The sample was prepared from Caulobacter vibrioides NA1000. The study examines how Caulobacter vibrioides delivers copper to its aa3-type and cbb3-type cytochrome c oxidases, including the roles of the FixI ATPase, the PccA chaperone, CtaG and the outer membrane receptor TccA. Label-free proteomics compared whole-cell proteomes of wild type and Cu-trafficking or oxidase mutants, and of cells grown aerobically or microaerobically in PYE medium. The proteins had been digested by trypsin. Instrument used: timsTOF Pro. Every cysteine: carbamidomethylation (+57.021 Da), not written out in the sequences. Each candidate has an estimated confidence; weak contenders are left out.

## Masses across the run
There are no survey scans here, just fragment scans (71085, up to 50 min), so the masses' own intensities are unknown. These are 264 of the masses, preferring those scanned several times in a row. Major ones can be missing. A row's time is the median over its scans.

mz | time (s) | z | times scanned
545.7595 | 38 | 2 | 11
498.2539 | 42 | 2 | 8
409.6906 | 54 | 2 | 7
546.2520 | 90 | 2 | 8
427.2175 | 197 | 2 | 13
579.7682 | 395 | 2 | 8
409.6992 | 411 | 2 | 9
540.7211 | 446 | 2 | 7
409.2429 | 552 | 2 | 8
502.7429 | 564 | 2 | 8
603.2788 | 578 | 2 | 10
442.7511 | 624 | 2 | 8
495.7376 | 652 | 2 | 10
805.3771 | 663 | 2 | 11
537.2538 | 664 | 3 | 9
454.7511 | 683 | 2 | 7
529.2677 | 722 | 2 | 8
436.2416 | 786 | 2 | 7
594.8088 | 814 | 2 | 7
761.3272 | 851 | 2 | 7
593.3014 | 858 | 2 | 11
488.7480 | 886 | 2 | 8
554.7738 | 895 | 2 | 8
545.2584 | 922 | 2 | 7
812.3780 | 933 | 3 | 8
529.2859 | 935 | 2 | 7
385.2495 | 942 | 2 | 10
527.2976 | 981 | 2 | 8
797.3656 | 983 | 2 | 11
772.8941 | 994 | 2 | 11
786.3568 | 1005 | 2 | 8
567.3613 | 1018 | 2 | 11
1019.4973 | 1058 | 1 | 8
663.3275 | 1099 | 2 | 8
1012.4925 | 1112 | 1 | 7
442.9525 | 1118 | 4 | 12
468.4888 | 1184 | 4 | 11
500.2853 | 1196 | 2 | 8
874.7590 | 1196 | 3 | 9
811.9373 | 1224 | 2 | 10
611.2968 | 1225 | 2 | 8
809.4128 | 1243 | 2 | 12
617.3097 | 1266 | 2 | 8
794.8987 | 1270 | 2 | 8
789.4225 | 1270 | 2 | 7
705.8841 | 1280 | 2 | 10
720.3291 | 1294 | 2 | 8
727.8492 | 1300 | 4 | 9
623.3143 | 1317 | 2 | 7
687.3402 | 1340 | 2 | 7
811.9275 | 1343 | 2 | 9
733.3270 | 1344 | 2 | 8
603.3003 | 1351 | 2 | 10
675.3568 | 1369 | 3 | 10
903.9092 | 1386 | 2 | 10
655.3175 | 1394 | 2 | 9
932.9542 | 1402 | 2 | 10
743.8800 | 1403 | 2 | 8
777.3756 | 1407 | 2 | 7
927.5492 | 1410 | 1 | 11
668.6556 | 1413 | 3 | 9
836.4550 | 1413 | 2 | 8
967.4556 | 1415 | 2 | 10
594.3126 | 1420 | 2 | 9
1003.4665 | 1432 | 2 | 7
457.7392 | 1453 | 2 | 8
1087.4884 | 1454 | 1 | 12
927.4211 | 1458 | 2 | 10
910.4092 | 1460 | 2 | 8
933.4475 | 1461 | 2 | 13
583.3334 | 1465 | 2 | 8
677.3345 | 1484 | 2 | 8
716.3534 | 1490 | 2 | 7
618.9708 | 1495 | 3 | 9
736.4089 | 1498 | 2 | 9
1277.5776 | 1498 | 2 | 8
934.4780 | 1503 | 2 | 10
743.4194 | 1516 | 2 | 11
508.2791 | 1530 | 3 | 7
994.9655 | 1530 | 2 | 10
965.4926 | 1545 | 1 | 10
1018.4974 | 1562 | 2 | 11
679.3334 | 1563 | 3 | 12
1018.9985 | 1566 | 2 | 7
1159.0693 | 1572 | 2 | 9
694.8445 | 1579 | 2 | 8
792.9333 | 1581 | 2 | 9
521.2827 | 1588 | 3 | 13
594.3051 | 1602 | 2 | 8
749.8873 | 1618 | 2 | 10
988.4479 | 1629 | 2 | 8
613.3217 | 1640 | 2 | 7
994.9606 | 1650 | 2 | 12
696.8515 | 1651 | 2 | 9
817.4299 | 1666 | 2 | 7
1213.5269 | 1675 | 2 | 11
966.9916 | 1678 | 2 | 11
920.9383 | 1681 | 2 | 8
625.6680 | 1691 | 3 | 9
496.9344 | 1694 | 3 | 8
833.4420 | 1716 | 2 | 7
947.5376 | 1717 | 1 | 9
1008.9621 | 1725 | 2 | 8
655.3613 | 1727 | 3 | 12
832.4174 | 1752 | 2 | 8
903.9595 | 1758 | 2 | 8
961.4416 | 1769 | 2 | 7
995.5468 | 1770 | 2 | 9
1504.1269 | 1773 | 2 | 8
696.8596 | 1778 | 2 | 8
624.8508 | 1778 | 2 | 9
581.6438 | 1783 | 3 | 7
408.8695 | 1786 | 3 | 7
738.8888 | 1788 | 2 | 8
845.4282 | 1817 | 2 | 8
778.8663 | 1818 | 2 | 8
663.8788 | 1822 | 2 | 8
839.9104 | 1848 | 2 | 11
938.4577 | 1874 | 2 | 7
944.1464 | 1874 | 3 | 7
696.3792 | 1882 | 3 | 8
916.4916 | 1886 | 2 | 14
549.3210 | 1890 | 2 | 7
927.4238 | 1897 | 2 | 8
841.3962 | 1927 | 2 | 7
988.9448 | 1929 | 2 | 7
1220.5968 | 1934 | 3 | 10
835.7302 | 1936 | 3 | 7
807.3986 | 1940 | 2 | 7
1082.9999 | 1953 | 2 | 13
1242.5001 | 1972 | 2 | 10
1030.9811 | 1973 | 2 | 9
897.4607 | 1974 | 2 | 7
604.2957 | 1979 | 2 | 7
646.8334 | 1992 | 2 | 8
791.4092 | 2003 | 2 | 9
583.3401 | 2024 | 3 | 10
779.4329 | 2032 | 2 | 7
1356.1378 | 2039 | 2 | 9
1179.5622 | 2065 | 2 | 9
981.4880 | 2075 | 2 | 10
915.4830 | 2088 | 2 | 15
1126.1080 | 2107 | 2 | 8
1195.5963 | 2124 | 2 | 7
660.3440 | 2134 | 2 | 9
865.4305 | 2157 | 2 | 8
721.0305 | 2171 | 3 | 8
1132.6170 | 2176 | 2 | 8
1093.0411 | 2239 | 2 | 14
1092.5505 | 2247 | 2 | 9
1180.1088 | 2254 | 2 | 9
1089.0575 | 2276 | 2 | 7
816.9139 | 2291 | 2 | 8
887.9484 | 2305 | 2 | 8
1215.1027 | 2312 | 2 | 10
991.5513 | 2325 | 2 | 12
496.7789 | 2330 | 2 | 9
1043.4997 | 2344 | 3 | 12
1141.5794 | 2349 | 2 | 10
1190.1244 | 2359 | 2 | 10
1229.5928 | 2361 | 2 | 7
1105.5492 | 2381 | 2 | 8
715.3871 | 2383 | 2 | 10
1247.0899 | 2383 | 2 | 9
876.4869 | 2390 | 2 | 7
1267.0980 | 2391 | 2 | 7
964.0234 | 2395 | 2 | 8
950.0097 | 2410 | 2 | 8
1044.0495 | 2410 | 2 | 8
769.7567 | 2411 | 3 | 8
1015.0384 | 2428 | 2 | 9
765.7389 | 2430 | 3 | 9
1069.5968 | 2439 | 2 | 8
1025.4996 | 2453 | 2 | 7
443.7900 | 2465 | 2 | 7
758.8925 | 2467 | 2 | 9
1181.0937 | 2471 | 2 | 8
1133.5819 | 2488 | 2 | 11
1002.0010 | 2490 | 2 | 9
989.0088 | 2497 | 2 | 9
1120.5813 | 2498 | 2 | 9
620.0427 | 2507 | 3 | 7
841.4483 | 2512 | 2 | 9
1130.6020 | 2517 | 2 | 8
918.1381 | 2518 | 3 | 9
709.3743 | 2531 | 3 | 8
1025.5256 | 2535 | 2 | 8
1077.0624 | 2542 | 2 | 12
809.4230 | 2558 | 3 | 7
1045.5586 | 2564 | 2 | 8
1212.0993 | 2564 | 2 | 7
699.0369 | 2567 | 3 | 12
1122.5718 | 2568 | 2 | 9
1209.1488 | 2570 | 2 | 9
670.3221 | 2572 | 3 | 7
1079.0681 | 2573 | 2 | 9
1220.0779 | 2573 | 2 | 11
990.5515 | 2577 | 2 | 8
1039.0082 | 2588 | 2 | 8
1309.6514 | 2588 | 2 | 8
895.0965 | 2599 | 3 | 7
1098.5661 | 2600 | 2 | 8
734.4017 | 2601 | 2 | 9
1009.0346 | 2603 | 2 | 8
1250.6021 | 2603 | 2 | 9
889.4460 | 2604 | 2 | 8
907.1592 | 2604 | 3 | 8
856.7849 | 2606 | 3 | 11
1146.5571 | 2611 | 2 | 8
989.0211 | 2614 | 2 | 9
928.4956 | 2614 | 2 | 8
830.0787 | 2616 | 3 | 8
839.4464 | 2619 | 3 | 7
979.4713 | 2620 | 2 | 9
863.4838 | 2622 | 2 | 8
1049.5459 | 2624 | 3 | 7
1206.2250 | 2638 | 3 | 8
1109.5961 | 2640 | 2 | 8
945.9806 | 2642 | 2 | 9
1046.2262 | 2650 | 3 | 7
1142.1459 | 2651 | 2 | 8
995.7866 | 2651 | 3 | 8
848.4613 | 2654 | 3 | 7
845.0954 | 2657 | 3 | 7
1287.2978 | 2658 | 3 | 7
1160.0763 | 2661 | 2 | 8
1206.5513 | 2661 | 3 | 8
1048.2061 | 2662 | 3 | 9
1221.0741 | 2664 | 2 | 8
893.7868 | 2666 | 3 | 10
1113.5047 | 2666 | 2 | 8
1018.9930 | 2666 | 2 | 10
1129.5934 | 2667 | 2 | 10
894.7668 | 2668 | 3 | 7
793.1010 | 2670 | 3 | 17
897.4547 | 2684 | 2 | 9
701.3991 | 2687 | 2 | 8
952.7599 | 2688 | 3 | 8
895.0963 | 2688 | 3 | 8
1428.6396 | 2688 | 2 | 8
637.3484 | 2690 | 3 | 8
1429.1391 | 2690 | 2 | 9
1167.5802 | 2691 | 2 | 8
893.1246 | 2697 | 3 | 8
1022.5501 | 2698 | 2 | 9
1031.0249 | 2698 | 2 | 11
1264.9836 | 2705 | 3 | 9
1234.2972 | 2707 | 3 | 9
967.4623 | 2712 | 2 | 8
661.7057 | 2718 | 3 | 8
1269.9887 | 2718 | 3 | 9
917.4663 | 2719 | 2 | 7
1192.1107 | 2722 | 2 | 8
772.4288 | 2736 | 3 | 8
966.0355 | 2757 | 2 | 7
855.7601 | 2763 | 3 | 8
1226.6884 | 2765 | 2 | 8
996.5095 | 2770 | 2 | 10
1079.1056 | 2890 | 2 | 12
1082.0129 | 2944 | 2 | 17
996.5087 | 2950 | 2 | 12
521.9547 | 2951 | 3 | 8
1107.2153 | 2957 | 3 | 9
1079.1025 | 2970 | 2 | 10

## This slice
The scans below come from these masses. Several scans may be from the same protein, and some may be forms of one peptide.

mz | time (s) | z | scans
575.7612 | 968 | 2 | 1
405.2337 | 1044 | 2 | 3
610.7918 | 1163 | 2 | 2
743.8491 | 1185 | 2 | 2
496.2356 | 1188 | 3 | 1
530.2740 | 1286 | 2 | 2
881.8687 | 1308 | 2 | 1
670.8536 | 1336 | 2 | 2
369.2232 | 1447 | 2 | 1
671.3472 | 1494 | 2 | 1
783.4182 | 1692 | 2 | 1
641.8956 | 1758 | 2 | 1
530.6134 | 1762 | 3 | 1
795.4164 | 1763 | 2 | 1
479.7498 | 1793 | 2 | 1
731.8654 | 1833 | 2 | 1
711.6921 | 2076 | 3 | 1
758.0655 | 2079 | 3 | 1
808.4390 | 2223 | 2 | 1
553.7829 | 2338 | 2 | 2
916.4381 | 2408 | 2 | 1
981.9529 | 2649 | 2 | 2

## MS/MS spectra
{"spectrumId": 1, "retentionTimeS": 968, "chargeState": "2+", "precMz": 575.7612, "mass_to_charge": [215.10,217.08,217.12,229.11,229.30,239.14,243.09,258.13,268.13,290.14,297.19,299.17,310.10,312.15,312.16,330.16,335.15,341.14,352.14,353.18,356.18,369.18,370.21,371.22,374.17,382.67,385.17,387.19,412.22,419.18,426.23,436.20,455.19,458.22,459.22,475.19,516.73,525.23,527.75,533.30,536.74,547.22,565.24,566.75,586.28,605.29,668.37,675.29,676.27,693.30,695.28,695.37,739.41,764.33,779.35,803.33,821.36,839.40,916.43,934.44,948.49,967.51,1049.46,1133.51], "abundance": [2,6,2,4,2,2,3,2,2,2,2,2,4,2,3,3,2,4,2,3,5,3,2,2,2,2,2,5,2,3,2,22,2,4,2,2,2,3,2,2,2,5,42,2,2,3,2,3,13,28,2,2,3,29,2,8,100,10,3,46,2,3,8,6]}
Top hit: TDLGAQETCR, probability 99%
Source protein: Glutamate synthase [NADPH] large chain (gltB, A0A0H3CDU5)
Peaks accounted for: b2 (217.08), b3-18 (312.16), b3 (330.16), y2 (335.15), b4-18 (369.18), int LGAQ (370.21), y6(2+) (382.67), b4 (387.19), y3-17 (419.18), y3 (436.20), b5 (458.22), y9(2+) (525.23), y4-18 (547.22), y4 (565.24), precursor-18(2+) (566.75), b6 (586.28), y5-18 (675.29), y5-17 (676.27), y5 (693.30), y6 (764.33), y7 (821.36), y8-18 (916.43), y8 (934.44), y9 (1049.46)

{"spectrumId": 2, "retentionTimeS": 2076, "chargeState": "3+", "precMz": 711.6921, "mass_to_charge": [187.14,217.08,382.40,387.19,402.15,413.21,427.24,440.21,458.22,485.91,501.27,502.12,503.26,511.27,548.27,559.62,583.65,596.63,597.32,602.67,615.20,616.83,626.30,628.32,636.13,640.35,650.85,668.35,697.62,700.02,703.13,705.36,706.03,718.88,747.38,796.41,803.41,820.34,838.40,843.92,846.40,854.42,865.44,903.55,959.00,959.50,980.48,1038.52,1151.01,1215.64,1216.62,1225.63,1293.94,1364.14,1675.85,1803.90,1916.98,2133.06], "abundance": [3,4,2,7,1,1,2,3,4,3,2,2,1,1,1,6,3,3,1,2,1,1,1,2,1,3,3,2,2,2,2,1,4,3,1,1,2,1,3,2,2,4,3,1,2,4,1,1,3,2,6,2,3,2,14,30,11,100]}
Compared with scan 1, this peptide measures about 982.55 Da heavier. The peaks in common include scan 1's b2, b4 and b5. Moved by the same mass: that scan's y5 to 1675.85 (y14 here), y7 to 1803.90 (y16 here), y8 to 1916.98 (y17 here).
Top hit: TDLGAQETCRTIVEAEALR, probability 60%; alternatively anything else, probability 40%
Source protein: Glutamate synthase [NADPH] large chain (gltB, A0A0H3CDU5), if the peptide is right
Peaks accounted for: b2 (217.08), b4 (387.19), b5-18 (440.21), b5 (458.22), precursor-17(3+) (706.03), y15-17(2+) (865.44), y17(2+) (959.00), y14 (1675.85), y16 (1803.90), y17 (1916.98), precursor (2133.06)

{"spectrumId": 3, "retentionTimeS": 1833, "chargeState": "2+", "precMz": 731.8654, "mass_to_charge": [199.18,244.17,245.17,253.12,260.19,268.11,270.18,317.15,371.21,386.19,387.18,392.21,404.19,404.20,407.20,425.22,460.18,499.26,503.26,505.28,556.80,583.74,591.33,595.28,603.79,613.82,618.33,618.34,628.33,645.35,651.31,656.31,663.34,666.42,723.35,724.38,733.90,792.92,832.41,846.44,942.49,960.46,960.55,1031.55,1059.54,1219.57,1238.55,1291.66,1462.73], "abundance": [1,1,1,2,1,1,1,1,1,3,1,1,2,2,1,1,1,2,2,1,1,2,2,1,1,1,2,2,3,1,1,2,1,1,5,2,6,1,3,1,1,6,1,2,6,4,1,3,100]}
Top hit: VRDQFWQVCPK, probability 99%
Source protein: Glutamate synthase [NADPH] large chain (gltB, A0A0H3CDU5)
Peaks accounted for: y2 (244.17), b3 (371.21), y3-18 (386.19), y3 (404.19), b4 (499.26), y4 (503.26), y9-18(2+) (595.28), b5-18 (628.33), precursor-17(2+) (723.35), b6 (832.41), b7 (960.46), b8 (1059.54), b9 (1219.57), precursor (1462.73)

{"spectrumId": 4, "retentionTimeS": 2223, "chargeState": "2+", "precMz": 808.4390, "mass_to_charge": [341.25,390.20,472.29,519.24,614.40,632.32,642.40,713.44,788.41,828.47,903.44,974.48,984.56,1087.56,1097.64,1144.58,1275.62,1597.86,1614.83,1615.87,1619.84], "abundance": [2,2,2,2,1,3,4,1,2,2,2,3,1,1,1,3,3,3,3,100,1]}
Top hit: KLVMGIADGVLEADGK, probability 99%
Source protein: 3-hydroxydecanoyl-[acyl-carrier-protein] dehydratase (fabA, B8GVZ8)
Peaks accounted for: b3 (341.25), y4 (390.20), b4 (472.29), y5 (519.24), a6 (614.40), y6 (632.32), b6 (642.40), b7 (713.44), y8 (788.41), b8 (828.47), y9 (903.44), y10 (974.48), b10 (984.56), y11 (1087.56), b11 (1097.64), y12 (1144.58), y13 (1275.62), precursor (1615.87)

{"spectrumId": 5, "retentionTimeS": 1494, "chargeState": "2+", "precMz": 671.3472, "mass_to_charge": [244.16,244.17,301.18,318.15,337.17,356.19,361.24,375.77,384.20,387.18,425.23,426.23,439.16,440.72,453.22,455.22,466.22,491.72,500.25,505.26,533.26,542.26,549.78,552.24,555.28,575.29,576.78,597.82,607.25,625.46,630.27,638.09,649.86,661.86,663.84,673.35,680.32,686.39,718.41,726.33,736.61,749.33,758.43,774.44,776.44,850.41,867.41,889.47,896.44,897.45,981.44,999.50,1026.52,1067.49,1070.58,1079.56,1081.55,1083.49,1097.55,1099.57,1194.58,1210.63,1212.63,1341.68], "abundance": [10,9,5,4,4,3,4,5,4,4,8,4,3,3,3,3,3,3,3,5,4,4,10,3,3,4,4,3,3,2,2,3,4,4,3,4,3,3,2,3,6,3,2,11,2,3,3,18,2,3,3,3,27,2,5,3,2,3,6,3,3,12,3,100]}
Top hit: MLAHN[Deamidated]GEINTIK, probability 98%
Source protein: Glutamate synthase [NADPH] large chain (gltB, A0A0H3CDU5)
Peaks accounted for: y3 (361.24), a4 (425.23), b4 (453.22), y7 (774.44), b8 (867.41), y8 (889.47), b9 (981.44), y9 (1026.52), y10-18 (1079.56), y10 (1097.55), y11 (1210.63), precursor (1341.68)

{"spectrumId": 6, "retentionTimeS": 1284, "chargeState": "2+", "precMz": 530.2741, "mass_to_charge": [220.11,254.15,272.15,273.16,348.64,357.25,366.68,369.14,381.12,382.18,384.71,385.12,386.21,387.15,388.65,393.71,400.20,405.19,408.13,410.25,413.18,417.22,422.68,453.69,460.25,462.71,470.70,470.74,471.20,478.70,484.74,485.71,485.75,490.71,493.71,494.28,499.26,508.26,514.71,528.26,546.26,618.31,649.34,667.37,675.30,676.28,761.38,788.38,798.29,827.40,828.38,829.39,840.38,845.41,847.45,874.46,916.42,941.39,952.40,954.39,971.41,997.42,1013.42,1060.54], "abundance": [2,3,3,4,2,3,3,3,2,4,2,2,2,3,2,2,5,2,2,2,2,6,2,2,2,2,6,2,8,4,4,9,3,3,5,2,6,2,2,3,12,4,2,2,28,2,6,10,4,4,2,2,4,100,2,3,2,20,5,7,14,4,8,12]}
Top hit: TIGLEEQNR, probability 99%
Source protein: Histidinol-phosphate aminotransferase 1 (hisC1, Q9A671)
Peaks accounted for: b3-18 (254.15), y3-17 (400.20), y3 (417.22), y4 (546.26), y5 (675.30), y6 (788.38), y7-18 (827.40), y7-17 (828.38), y7-17 M+1 (829.39), y7 (845.41)

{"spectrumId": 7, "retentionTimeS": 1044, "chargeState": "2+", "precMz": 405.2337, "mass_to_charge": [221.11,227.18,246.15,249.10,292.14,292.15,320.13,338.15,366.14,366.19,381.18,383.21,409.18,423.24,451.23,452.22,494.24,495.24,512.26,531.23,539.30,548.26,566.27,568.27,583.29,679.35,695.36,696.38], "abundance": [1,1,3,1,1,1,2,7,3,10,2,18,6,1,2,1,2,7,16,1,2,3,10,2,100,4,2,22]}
Top hit: LIAEHAR, probability 99%
Source protein: Glutamate synthase [NADPH] large chain (gltB, A0A0H3CDU5)
Peaks accounted for: b2 (227.18), y2 (246.15), y5(2+) (292.15), int AEH-18 (320.13), int AEH (338.15), y3-17 (366.19), y3 (383.21), int AEHA (409.18), int IAEH (451.23), y4-18 (494.24), y4 (512.26), y5-17 (566.27), y5 (583.29), y6-17 (679.35), y6 (696.38)

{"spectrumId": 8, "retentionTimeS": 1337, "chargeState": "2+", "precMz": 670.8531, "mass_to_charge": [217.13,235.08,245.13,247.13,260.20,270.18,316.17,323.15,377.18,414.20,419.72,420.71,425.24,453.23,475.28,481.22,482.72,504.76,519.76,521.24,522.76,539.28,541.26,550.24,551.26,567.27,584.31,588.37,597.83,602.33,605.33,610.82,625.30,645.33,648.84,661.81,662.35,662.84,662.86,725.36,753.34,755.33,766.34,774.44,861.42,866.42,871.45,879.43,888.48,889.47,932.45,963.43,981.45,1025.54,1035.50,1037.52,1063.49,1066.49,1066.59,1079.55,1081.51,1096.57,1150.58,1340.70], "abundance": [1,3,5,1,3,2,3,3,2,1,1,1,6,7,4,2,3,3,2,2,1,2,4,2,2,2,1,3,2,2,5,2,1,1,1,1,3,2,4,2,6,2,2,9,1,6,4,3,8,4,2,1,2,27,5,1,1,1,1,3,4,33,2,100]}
Against scan 5, this peptide measures about 0.99 Da lighter. Shared peaks include that scan's b4 and y7. Shifted by that mass: that scan's b8 to 866.42, y8 to 888.48, y9 to 1025.54, y10 to 1096.57.
Top hit: MLAHNGEINTIK, probability 99%
Source protein: Glutamate synthase [NADPH] large chain (gltB, A0A0H3CDU5)
Peaks accounted for: a2 (217.13), b2 (245.13), y2 (260.20), b3 (316.17), int AHN (323.15), b4 (453.23), y4 (475.28), y9-17(2+) (504.76), b10(2+) (541.26), b5-17 (550.24), b5 (567.27), y5 (588.37), y11(2+) (605.33), precursor-17(2+) (662.35), b7 (753.34), y7 (774.44), b8 (866.42), y8-17 (871.45), y8 (888.48), b9-17 (963.43), y9 (1025.54), b10-18 (1063.49), y10-17 (1079.55), b10 (1081.51), y10 (1096.57), precursor (1340.70)

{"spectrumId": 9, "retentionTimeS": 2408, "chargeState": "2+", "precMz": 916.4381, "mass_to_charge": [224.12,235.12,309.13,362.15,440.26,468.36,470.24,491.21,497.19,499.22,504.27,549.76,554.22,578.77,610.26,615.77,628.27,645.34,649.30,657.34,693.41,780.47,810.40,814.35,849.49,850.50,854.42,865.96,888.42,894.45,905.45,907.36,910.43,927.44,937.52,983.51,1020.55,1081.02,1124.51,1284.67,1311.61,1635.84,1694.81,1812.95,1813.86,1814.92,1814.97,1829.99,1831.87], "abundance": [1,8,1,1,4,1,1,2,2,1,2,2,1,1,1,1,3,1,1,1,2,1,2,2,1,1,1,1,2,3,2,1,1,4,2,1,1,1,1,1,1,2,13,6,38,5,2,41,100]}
Top hit: HPYTEWLGNMVDLEK, probability 90%
Source protein: Glutamate synthase [NADPH] large chain (gltB, A0A0H3CDU5)
Peaks accounted for: b2 (235.12), b4 (499.22), y4 (504.27), b9(2+) (549.76), b5-18 (610.26), b5 (628.27), b6 (814.35), y8-17 (888.42), y8 (905.45), b7 (927.44), b11-17 (1311.61), y14 (1694.81), precursor (1831.87)
Probably co-isolated: HNGGMGLLLSGVPGVPPAR (2+), giving b3 (309.13), y4 (440.26), b5 (497.19), b6 (554.22), y7 (693.41), y9 (849.49)

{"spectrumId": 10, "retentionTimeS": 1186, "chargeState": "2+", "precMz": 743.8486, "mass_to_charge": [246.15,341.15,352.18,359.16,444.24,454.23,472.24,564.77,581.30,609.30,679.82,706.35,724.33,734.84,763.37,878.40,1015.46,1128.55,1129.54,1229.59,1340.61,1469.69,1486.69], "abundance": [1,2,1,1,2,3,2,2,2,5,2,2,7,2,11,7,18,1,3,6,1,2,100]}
Top hit: GAETLHDGPYAEAR, probability 99%
Source protein: YCII-related domain protein (CCNA_00394, A0A0H3C3I1)
Peaks accounted for: y2 (246.15), b4-18 (341.15), b4 (359.16), a5 (444.24), b5-18 (454.23), b5 (472.24), y10(2+) (564.77), a6 (581.30), b6 (609.30), y12(2+) (679.82), y6 (706.35), b7 (724.33), precursor-18(2+) (734.84), y7 (763.37), b9 (878.40), y9 (1015.46), y10 (1128.55), y11 (1229.59), y12-18 (1340.61), precursor (1486.69)

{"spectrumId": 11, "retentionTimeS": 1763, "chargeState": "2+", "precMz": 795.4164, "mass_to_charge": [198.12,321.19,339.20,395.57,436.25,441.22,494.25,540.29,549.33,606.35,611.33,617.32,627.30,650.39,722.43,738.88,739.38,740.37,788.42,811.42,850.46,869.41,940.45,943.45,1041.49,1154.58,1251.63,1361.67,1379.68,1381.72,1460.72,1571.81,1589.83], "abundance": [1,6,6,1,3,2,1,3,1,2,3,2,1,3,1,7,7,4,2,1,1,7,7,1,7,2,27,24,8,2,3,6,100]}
Top hit: LPQPLTAEEAVHER, probability 99%
Source protein: Glutamate synthase [NADPH] large chain (gltB, A0A0H3CDU5)
Peaks accounted for: b3-18 (321.19), b3 (339.20), b4 (436.25), y3 (441.22), y4 (540.29), b5 (549.33), y5 (611.33), y11-18(2+) (617.32), b6 (650.39), y13(2+) (738.88), y13(2+) M+1 (739.38), y6 (740.37), b8 (850.46), y7 (869.41), y8 (940.45), y9 (1041.49), y10 (1154.58), y11 (1251.63), y12-18 (1361.67), y12 (1379.68), precursor (1589.83)

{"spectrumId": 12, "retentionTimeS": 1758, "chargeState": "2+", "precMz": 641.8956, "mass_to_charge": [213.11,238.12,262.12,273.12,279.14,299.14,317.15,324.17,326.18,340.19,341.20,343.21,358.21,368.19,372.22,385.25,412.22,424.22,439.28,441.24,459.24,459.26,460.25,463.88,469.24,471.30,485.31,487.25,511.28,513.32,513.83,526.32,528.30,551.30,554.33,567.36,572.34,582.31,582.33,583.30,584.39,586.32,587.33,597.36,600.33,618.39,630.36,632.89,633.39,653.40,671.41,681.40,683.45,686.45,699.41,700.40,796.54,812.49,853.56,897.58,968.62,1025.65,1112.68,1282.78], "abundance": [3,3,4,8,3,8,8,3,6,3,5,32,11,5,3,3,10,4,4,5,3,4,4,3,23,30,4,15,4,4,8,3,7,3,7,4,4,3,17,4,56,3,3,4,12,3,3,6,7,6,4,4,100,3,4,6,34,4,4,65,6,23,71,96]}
Top hit: GLSGATIVIKPAR, probability 99%
Source protein: Glutamate synthase [NADPH] large chain (gltB, A0A0H3CDU5)
Peaks accounted for: int SGAT (317.15), y3-17 (326.18), y3 (343.21), b5-18 (368.19), a6 (459.26), b6-18 (469.24), y4 (471.30), b6 (487.25), y10(2+) (513.32), y5-17 (567.36), a7 (572.34), b7-18 (582.33), y5 (584.39), b7 (600.33), precursor-18(2+) (632.89), precursor-18(2+) M+1 (633.39), a8 (671.41), b8-18 (681.40), y6 (683.45), b8 (699.41), y7 (796.54), b9 (812.49), y8 (897.58), y9 (968.62), y10 (1025.65), y11 (1112.68), precursor (1282.78)

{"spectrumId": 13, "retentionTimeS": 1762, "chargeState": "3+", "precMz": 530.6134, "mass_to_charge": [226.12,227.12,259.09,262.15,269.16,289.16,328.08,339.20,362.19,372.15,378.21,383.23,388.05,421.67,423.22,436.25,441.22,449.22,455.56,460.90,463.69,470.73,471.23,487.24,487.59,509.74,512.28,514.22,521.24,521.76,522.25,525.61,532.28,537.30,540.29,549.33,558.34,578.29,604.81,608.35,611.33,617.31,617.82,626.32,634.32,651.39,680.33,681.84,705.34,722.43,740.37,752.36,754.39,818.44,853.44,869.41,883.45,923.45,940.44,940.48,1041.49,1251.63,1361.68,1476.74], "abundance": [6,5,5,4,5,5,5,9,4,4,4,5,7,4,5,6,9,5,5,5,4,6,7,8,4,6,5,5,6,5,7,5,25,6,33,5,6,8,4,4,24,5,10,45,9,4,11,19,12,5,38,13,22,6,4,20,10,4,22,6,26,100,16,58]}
Same neutral mass as scan 11, at another charge and at about the same time. Recurring here: that scan's y3, y4, y5, y6, y7, y8, y9 and y11.
Top hit: LPQPLTAEEAVHER, probability 99%
Source protein: Glutamate synthase [NADPH] large chain (gltB, A0A0H3CDU5)
Peaks accounted for: int EE (259.09), b3 (339.20), b4 (436.25), y3 (441.22), y8(2+) (470.73), y8(2+) M+1 (471.23), y9(2+) (521.24), y4 (540.29), b5 (549.33), y5 (611.33), y11-18(2+) (617.31), y11(2+) (626.32), y12-17(2+) (681.84), y6 (740.37), y7 (869.41), y8 (940.44), y9 (1041.49), y11 (1251.63), y12-18 (1361.68), y13 (1476.74)

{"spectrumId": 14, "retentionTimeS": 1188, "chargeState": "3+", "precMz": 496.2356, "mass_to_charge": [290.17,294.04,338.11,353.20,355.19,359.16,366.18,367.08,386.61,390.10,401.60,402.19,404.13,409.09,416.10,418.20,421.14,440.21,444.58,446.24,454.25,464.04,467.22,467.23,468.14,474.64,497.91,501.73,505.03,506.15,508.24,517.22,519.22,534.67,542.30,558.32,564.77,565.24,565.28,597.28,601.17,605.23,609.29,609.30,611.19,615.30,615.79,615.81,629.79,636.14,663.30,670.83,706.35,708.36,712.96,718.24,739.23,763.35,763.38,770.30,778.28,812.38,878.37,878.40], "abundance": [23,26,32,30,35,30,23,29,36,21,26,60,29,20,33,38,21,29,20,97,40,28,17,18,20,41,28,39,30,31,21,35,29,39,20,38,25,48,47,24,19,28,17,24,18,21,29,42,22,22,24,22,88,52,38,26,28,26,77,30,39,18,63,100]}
Same neutral mass as scan 10, at another charge and at about the same time. Shared peaks include scan 10's b4, b6, b9, y6, y7 and y10(2+).
Top hit: GAETLHDGPYAEAR, probability 99%
Source protein: YCII-related domain protein (CCNA_00394, A0A0H3C3I1)
Peaks accounted for: b4 (359.16), int LHD (366.18), y4 (446.24), int TLHD (467.23), y9(2+) (508.24), y10(2+) (564.77), b6 (609.30), y11(2+) (615.30), y12-18(2+) (670.83), y6 (706.35), b8-18 (763.35), y7 (763.38), b9 (878.40)

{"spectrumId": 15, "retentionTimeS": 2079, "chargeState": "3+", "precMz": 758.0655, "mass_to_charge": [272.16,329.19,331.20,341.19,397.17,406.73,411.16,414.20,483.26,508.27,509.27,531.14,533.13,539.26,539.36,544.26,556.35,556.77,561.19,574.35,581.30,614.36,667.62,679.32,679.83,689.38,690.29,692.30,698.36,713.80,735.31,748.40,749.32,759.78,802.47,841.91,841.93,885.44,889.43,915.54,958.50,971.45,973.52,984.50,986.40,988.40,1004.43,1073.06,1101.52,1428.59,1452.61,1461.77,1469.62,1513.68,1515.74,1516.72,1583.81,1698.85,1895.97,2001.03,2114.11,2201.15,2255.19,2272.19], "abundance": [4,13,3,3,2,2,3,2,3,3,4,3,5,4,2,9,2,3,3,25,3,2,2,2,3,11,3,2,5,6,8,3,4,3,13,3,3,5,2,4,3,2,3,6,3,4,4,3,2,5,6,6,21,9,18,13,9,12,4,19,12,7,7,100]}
Top hit: ASLSADHKPTFSDLLDPTTKK, probability 90%
Source protein: Glucose/fructose transport protein (CCNA_00857, A0A0H3C6H3)
Peaks accounted for: b3 (272.16), int TTK (331.20), int SADH (411.16), y5-18 (556.35), y5 (574.35), b13(2+) (679.32), b13(2+) M+1 (679.83), y6 (689.38), y7 (802.47), y8 (915.54), b15 (1583.81), b16 (1698.85), y17-18 (1895.97), y18 (2001.03), y19 (2114.11), y20 (2201.15), precursor (2272.19)

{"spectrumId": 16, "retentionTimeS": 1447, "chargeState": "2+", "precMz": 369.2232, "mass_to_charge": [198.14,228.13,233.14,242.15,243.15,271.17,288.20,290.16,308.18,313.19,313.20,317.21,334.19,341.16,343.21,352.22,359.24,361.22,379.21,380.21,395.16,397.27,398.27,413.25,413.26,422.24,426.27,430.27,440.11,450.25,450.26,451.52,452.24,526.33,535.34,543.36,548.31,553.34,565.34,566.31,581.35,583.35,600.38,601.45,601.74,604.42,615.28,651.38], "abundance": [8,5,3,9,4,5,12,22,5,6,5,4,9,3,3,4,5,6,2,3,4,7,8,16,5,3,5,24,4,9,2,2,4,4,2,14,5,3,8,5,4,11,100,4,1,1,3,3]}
Top hit: HGLAALR, probability 98%
Source protein: Histidinol-phosphate aminotransferase 1 (hisC1, Q9A671)
Peaks accounted for: int GLA (242.15), y2-17 (271.17), y2 (288.20), b3-18 (290.16), b3 (308.18), y3 (359.24), b4 (379.21), y4-17 (413.25), y4 (430.27), b5 (450.25), y5-17 (526.33), y5 (543.36), y6-17 (583.35), y6 (600.38)

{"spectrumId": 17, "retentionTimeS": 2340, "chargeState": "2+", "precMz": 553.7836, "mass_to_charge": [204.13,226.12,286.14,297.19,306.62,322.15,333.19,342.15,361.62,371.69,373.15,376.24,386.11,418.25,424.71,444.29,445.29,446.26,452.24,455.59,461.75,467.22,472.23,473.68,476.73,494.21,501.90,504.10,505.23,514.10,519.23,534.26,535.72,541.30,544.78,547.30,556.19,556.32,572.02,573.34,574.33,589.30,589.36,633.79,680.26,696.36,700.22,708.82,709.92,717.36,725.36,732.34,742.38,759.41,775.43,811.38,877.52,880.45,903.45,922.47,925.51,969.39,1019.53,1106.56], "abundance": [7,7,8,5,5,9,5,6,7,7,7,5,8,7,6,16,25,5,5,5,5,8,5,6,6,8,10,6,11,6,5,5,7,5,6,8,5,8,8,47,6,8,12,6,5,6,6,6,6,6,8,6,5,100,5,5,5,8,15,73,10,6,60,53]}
Top hit: SPYWEGVLR, probability 99%
Source protein: Glutamate synthase [NADPH] large chain (gltB, A0A0H3CDU5)
Peaks accounted for: y6-17(2+) (371.69), int WEG (373.15), y4 (444.29), y7(2+) (461.75), precursor-18(2+) (544.78), y5 (573.34), y6 (759.41), y7 (922.47), y8 (1019.53), precursor (1106.56)

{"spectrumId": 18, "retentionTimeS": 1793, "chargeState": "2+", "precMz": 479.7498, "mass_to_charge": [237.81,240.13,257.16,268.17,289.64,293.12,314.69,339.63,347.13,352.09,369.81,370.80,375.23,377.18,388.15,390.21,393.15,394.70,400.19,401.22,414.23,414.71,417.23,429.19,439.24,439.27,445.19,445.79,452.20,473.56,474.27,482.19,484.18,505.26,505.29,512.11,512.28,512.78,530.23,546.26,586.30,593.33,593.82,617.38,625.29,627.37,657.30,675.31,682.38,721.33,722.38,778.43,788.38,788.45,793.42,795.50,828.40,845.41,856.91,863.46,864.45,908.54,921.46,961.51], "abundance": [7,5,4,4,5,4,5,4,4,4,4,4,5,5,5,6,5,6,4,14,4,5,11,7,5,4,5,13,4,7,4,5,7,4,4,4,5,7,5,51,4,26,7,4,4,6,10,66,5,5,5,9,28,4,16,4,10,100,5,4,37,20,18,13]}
Compared with scan 6, this peptide measures about 101.05 Da lighter. Recurring here: that scan's y3, y4, y5, y6 and y7.
Top hit: IGLEEQNR, probability 99%
Source protein: Histidinol-phosphate aminotransferase 1 (hisC1, Q9A671)
Peaks accounted for: y6(2+) (394.70), y3-17 (400.19), y3 (417.23), y4 (546.26), y5-18 (657.30), y5 (675.31), y6 (788.38), y7-17 (828.40), y7 (845.41)

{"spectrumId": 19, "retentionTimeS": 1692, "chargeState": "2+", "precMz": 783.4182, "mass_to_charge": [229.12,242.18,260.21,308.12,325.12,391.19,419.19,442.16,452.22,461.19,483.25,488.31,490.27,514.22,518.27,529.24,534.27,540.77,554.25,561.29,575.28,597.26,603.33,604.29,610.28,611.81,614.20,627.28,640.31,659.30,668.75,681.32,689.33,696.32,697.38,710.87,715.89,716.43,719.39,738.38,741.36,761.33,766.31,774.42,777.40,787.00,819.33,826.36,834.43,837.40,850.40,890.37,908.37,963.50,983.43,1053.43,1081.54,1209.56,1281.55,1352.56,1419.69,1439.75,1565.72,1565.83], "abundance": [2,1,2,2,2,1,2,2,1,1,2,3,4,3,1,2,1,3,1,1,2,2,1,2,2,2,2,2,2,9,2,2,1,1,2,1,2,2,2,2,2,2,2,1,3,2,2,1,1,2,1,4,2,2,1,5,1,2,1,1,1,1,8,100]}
Top hit: EVNHRVDIDEVIK, probability 90%
Source protein: Histidinol-phosphate aminotransferase 1 (hisC1, Q9A671)
Peaks accounted for: b2 (229.12), y4 (488.31), y5 (603.33), b10(2+) (604.29), y6 (716.43), precursor-18(2+) (774.42), b7 (850.40), b8 (963.50), precursor (1565.83)

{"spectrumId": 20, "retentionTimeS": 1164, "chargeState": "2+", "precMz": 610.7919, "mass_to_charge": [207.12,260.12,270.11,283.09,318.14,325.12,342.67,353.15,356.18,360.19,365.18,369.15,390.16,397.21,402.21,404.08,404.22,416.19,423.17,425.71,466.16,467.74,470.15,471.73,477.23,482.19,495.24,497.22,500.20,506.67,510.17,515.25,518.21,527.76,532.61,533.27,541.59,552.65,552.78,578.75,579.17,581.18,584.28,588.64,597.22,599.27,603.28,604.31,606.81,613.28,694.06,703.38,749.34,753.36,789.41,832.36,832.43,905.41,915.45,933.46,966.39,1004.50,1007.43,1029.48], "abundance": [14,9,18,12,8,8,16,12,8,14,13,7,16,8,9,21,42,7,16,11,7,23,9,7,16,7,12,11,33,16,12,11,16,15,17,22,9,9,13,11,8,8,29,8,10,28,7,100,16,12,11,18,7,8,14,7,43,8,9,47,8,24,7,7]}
Top hit: ETASEVAEQTR, probability 99%
Source protein: DUF883 domain-containing protein (CA606_16930, A0A290N2K1)
Peaks accounted for: y3 (404.22), b5-18 (500.20), y4-18 (515.25), b5 (518.21), y4 (533.27), b6-18 (599.27), y5 (604.31), y6 (703.38), y7 (832.43)

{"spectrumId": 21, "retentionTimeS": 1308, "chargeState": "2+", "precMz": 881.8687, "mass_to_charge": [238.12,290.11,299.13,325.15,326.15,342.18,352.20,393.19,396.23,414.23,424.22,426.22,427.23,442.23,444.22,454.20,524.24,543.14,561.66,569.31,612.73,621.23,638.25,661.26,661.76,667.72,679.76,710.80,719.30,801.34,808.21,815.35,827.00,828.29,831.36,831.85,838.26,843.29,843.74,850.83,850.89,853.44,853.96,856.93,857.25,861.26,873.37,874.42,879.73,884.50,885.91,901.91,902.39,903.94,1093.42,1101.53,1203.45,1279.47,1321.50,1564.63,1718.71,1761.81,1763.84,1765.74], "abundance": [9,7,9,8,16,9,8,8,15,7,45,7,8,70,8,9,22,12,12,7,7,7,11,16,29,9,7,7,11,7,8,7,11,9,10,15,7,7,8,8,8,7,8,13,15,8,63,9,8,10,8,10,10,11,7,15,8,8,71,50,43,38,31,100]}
Top hit: TPGSVPMSDHDDAYDR, probability 90%
Source protein: Uncharacterized protein (CCNA_00098, A0A0H3C2R0)
Peaks accounted for: b3-18 (238.12), b4-18 (325.15), b5-18 (424.22), b5 (442.23), y4 (524.24), y10(2+) (612.73), y11(2+) (661.26), y12(2+) (710.80), y9 (1093.42), y11 (1321.50), y14 (1564.63)

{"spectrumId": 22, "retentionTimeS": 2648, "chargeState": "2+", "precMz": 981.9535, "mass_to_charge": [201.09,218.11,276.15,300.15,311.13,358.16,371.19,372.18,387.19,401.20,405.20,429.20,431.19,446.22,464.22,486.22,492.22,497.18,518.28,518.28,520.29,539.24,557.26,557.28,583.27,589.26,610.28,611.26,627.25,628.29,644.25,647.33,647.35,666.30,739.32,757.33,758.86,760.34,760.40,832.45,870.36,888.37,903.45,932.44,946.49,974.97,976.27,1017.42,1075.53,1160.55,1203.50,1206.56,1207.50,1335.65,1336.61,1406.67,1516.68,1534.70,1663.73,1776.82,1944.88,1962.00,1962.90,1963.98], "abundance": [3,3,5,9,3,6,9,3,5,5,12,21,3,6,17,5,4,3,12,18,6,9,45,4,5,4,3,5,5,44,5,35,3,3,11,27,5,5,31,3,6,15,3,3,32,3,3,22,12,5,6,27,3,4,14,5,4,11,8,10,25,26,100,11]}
Top hit: ADLEQAEMEWLELEEK, probability 99%
Source protein: ATP-binding protein Uup (uup, Q45978)
Peaks accounted for: int AE (201.09), y2 (276.15), b3 (300.15), int DLE (358.16), int LEQ (371.19), int ELE (372.18), y3-18 (387.19), a4 (401.20), y3 (405.20), b4 (429.20), int DLEQ (486.22), y4 (518.28), b5-18 (539.24), b5 (557.26), b6-18 (610.28), b6-17 (611.26), b6 (628.29), y5 (647.33), b7-18 (739.32), b7 (757.33), y12-18(2+) (758.86), y6 (760.40), b8-18 (870.36), b8 (888.37), y7 (946.49), b9 (1017.42), y8 (1075.53), b10 (1203.50), y9 (1206.56), y11 (1406.67), y12-18 (1516.68), y12 (1534.70), y13 (1663.73), y14 (1776.82), precursor (1962.90)

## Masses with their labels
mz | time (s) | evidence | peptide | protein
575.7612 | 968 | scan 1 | TDLGAQETCR | gltB
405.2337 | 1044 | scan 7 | LIAEHAR | gltB
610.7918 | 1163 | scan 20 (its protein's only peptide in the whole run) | ETASEVAEQTR | DUF883 domain-containing protein (A0A290N2K1) (rests on one peptide)
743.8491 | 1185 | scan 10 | GAETLHDGPYAEAR | YCII-related domain protein (A0A0H3C3I1)
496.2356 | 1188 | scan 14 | GAETLHDGPYAEAR | YCII-related domain protein (A0A0H3C3I1)
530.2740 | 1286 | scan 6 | TIGLEEQNR | hisC1
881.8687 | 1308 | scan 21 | TPGSVPMSDHDDAYDR | Uncharacterized protein (A0A0H3C2R0)
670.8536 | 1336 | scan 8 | MLAHNGEINTIK | gltB
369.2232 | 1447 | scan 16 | HGLAALR | hisC1
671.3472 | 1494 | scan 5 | MLAHN[Deamidated]GEINTIK | gltB
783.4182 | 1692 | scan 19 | EVNHRVDIDEVIK | hisC1
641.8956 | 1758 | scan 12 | GLSGATIVIKPAR | gltB
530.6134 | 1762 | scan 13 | LPQPLTAEEAVHER | gltB
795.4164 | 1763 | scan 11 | LPQPLTAEEAVHER | gltB
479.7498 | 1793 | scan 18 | IGLEEQNR | hisC1
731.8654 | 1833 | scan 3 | VRDQFWQVCPK | gltB
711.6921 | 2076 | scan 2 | TDLGAQETCRTIVEAEALR (uncertain) | gltB, if the peptide is right
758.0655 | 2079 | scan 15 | ASLSADHKPTFSDLLDPTTKK | Glucose/fructose transport protein (A0A0H3C6H3)
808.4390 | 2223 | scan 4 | KLVMGIADGVLEADGK | fabA
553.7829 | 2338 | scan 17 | SPYWEGVLR | gltB
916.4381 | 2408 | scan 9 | HPYTEWLGNMVDLEK | gltB
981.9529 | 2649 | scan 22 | ADLEQAEMEWLELEEK | uup

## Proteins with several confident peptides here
- Scans 1, 3, 5, 7, 8, 9, 11, 12, 13 and 17: 8 peptides of Glutamate synthase [NADPH] large chain (gltB, A0A0H3CDU5). These scans cover residues 110-119, 256-267, 441-455, 1328-1340, 1445-1453, 1455-1461, 1478-1488 and 1494-1507 of its 1508 residues. Scan 2 may belong here too.
- Scans 6, 16, 18 and 19: 4 peptides of Histidinol-phosphate aminotransferase 1 (hisC1, Q9A671). These scans cover residues 128-140, 218-224 and 339-347 of its 359 residues.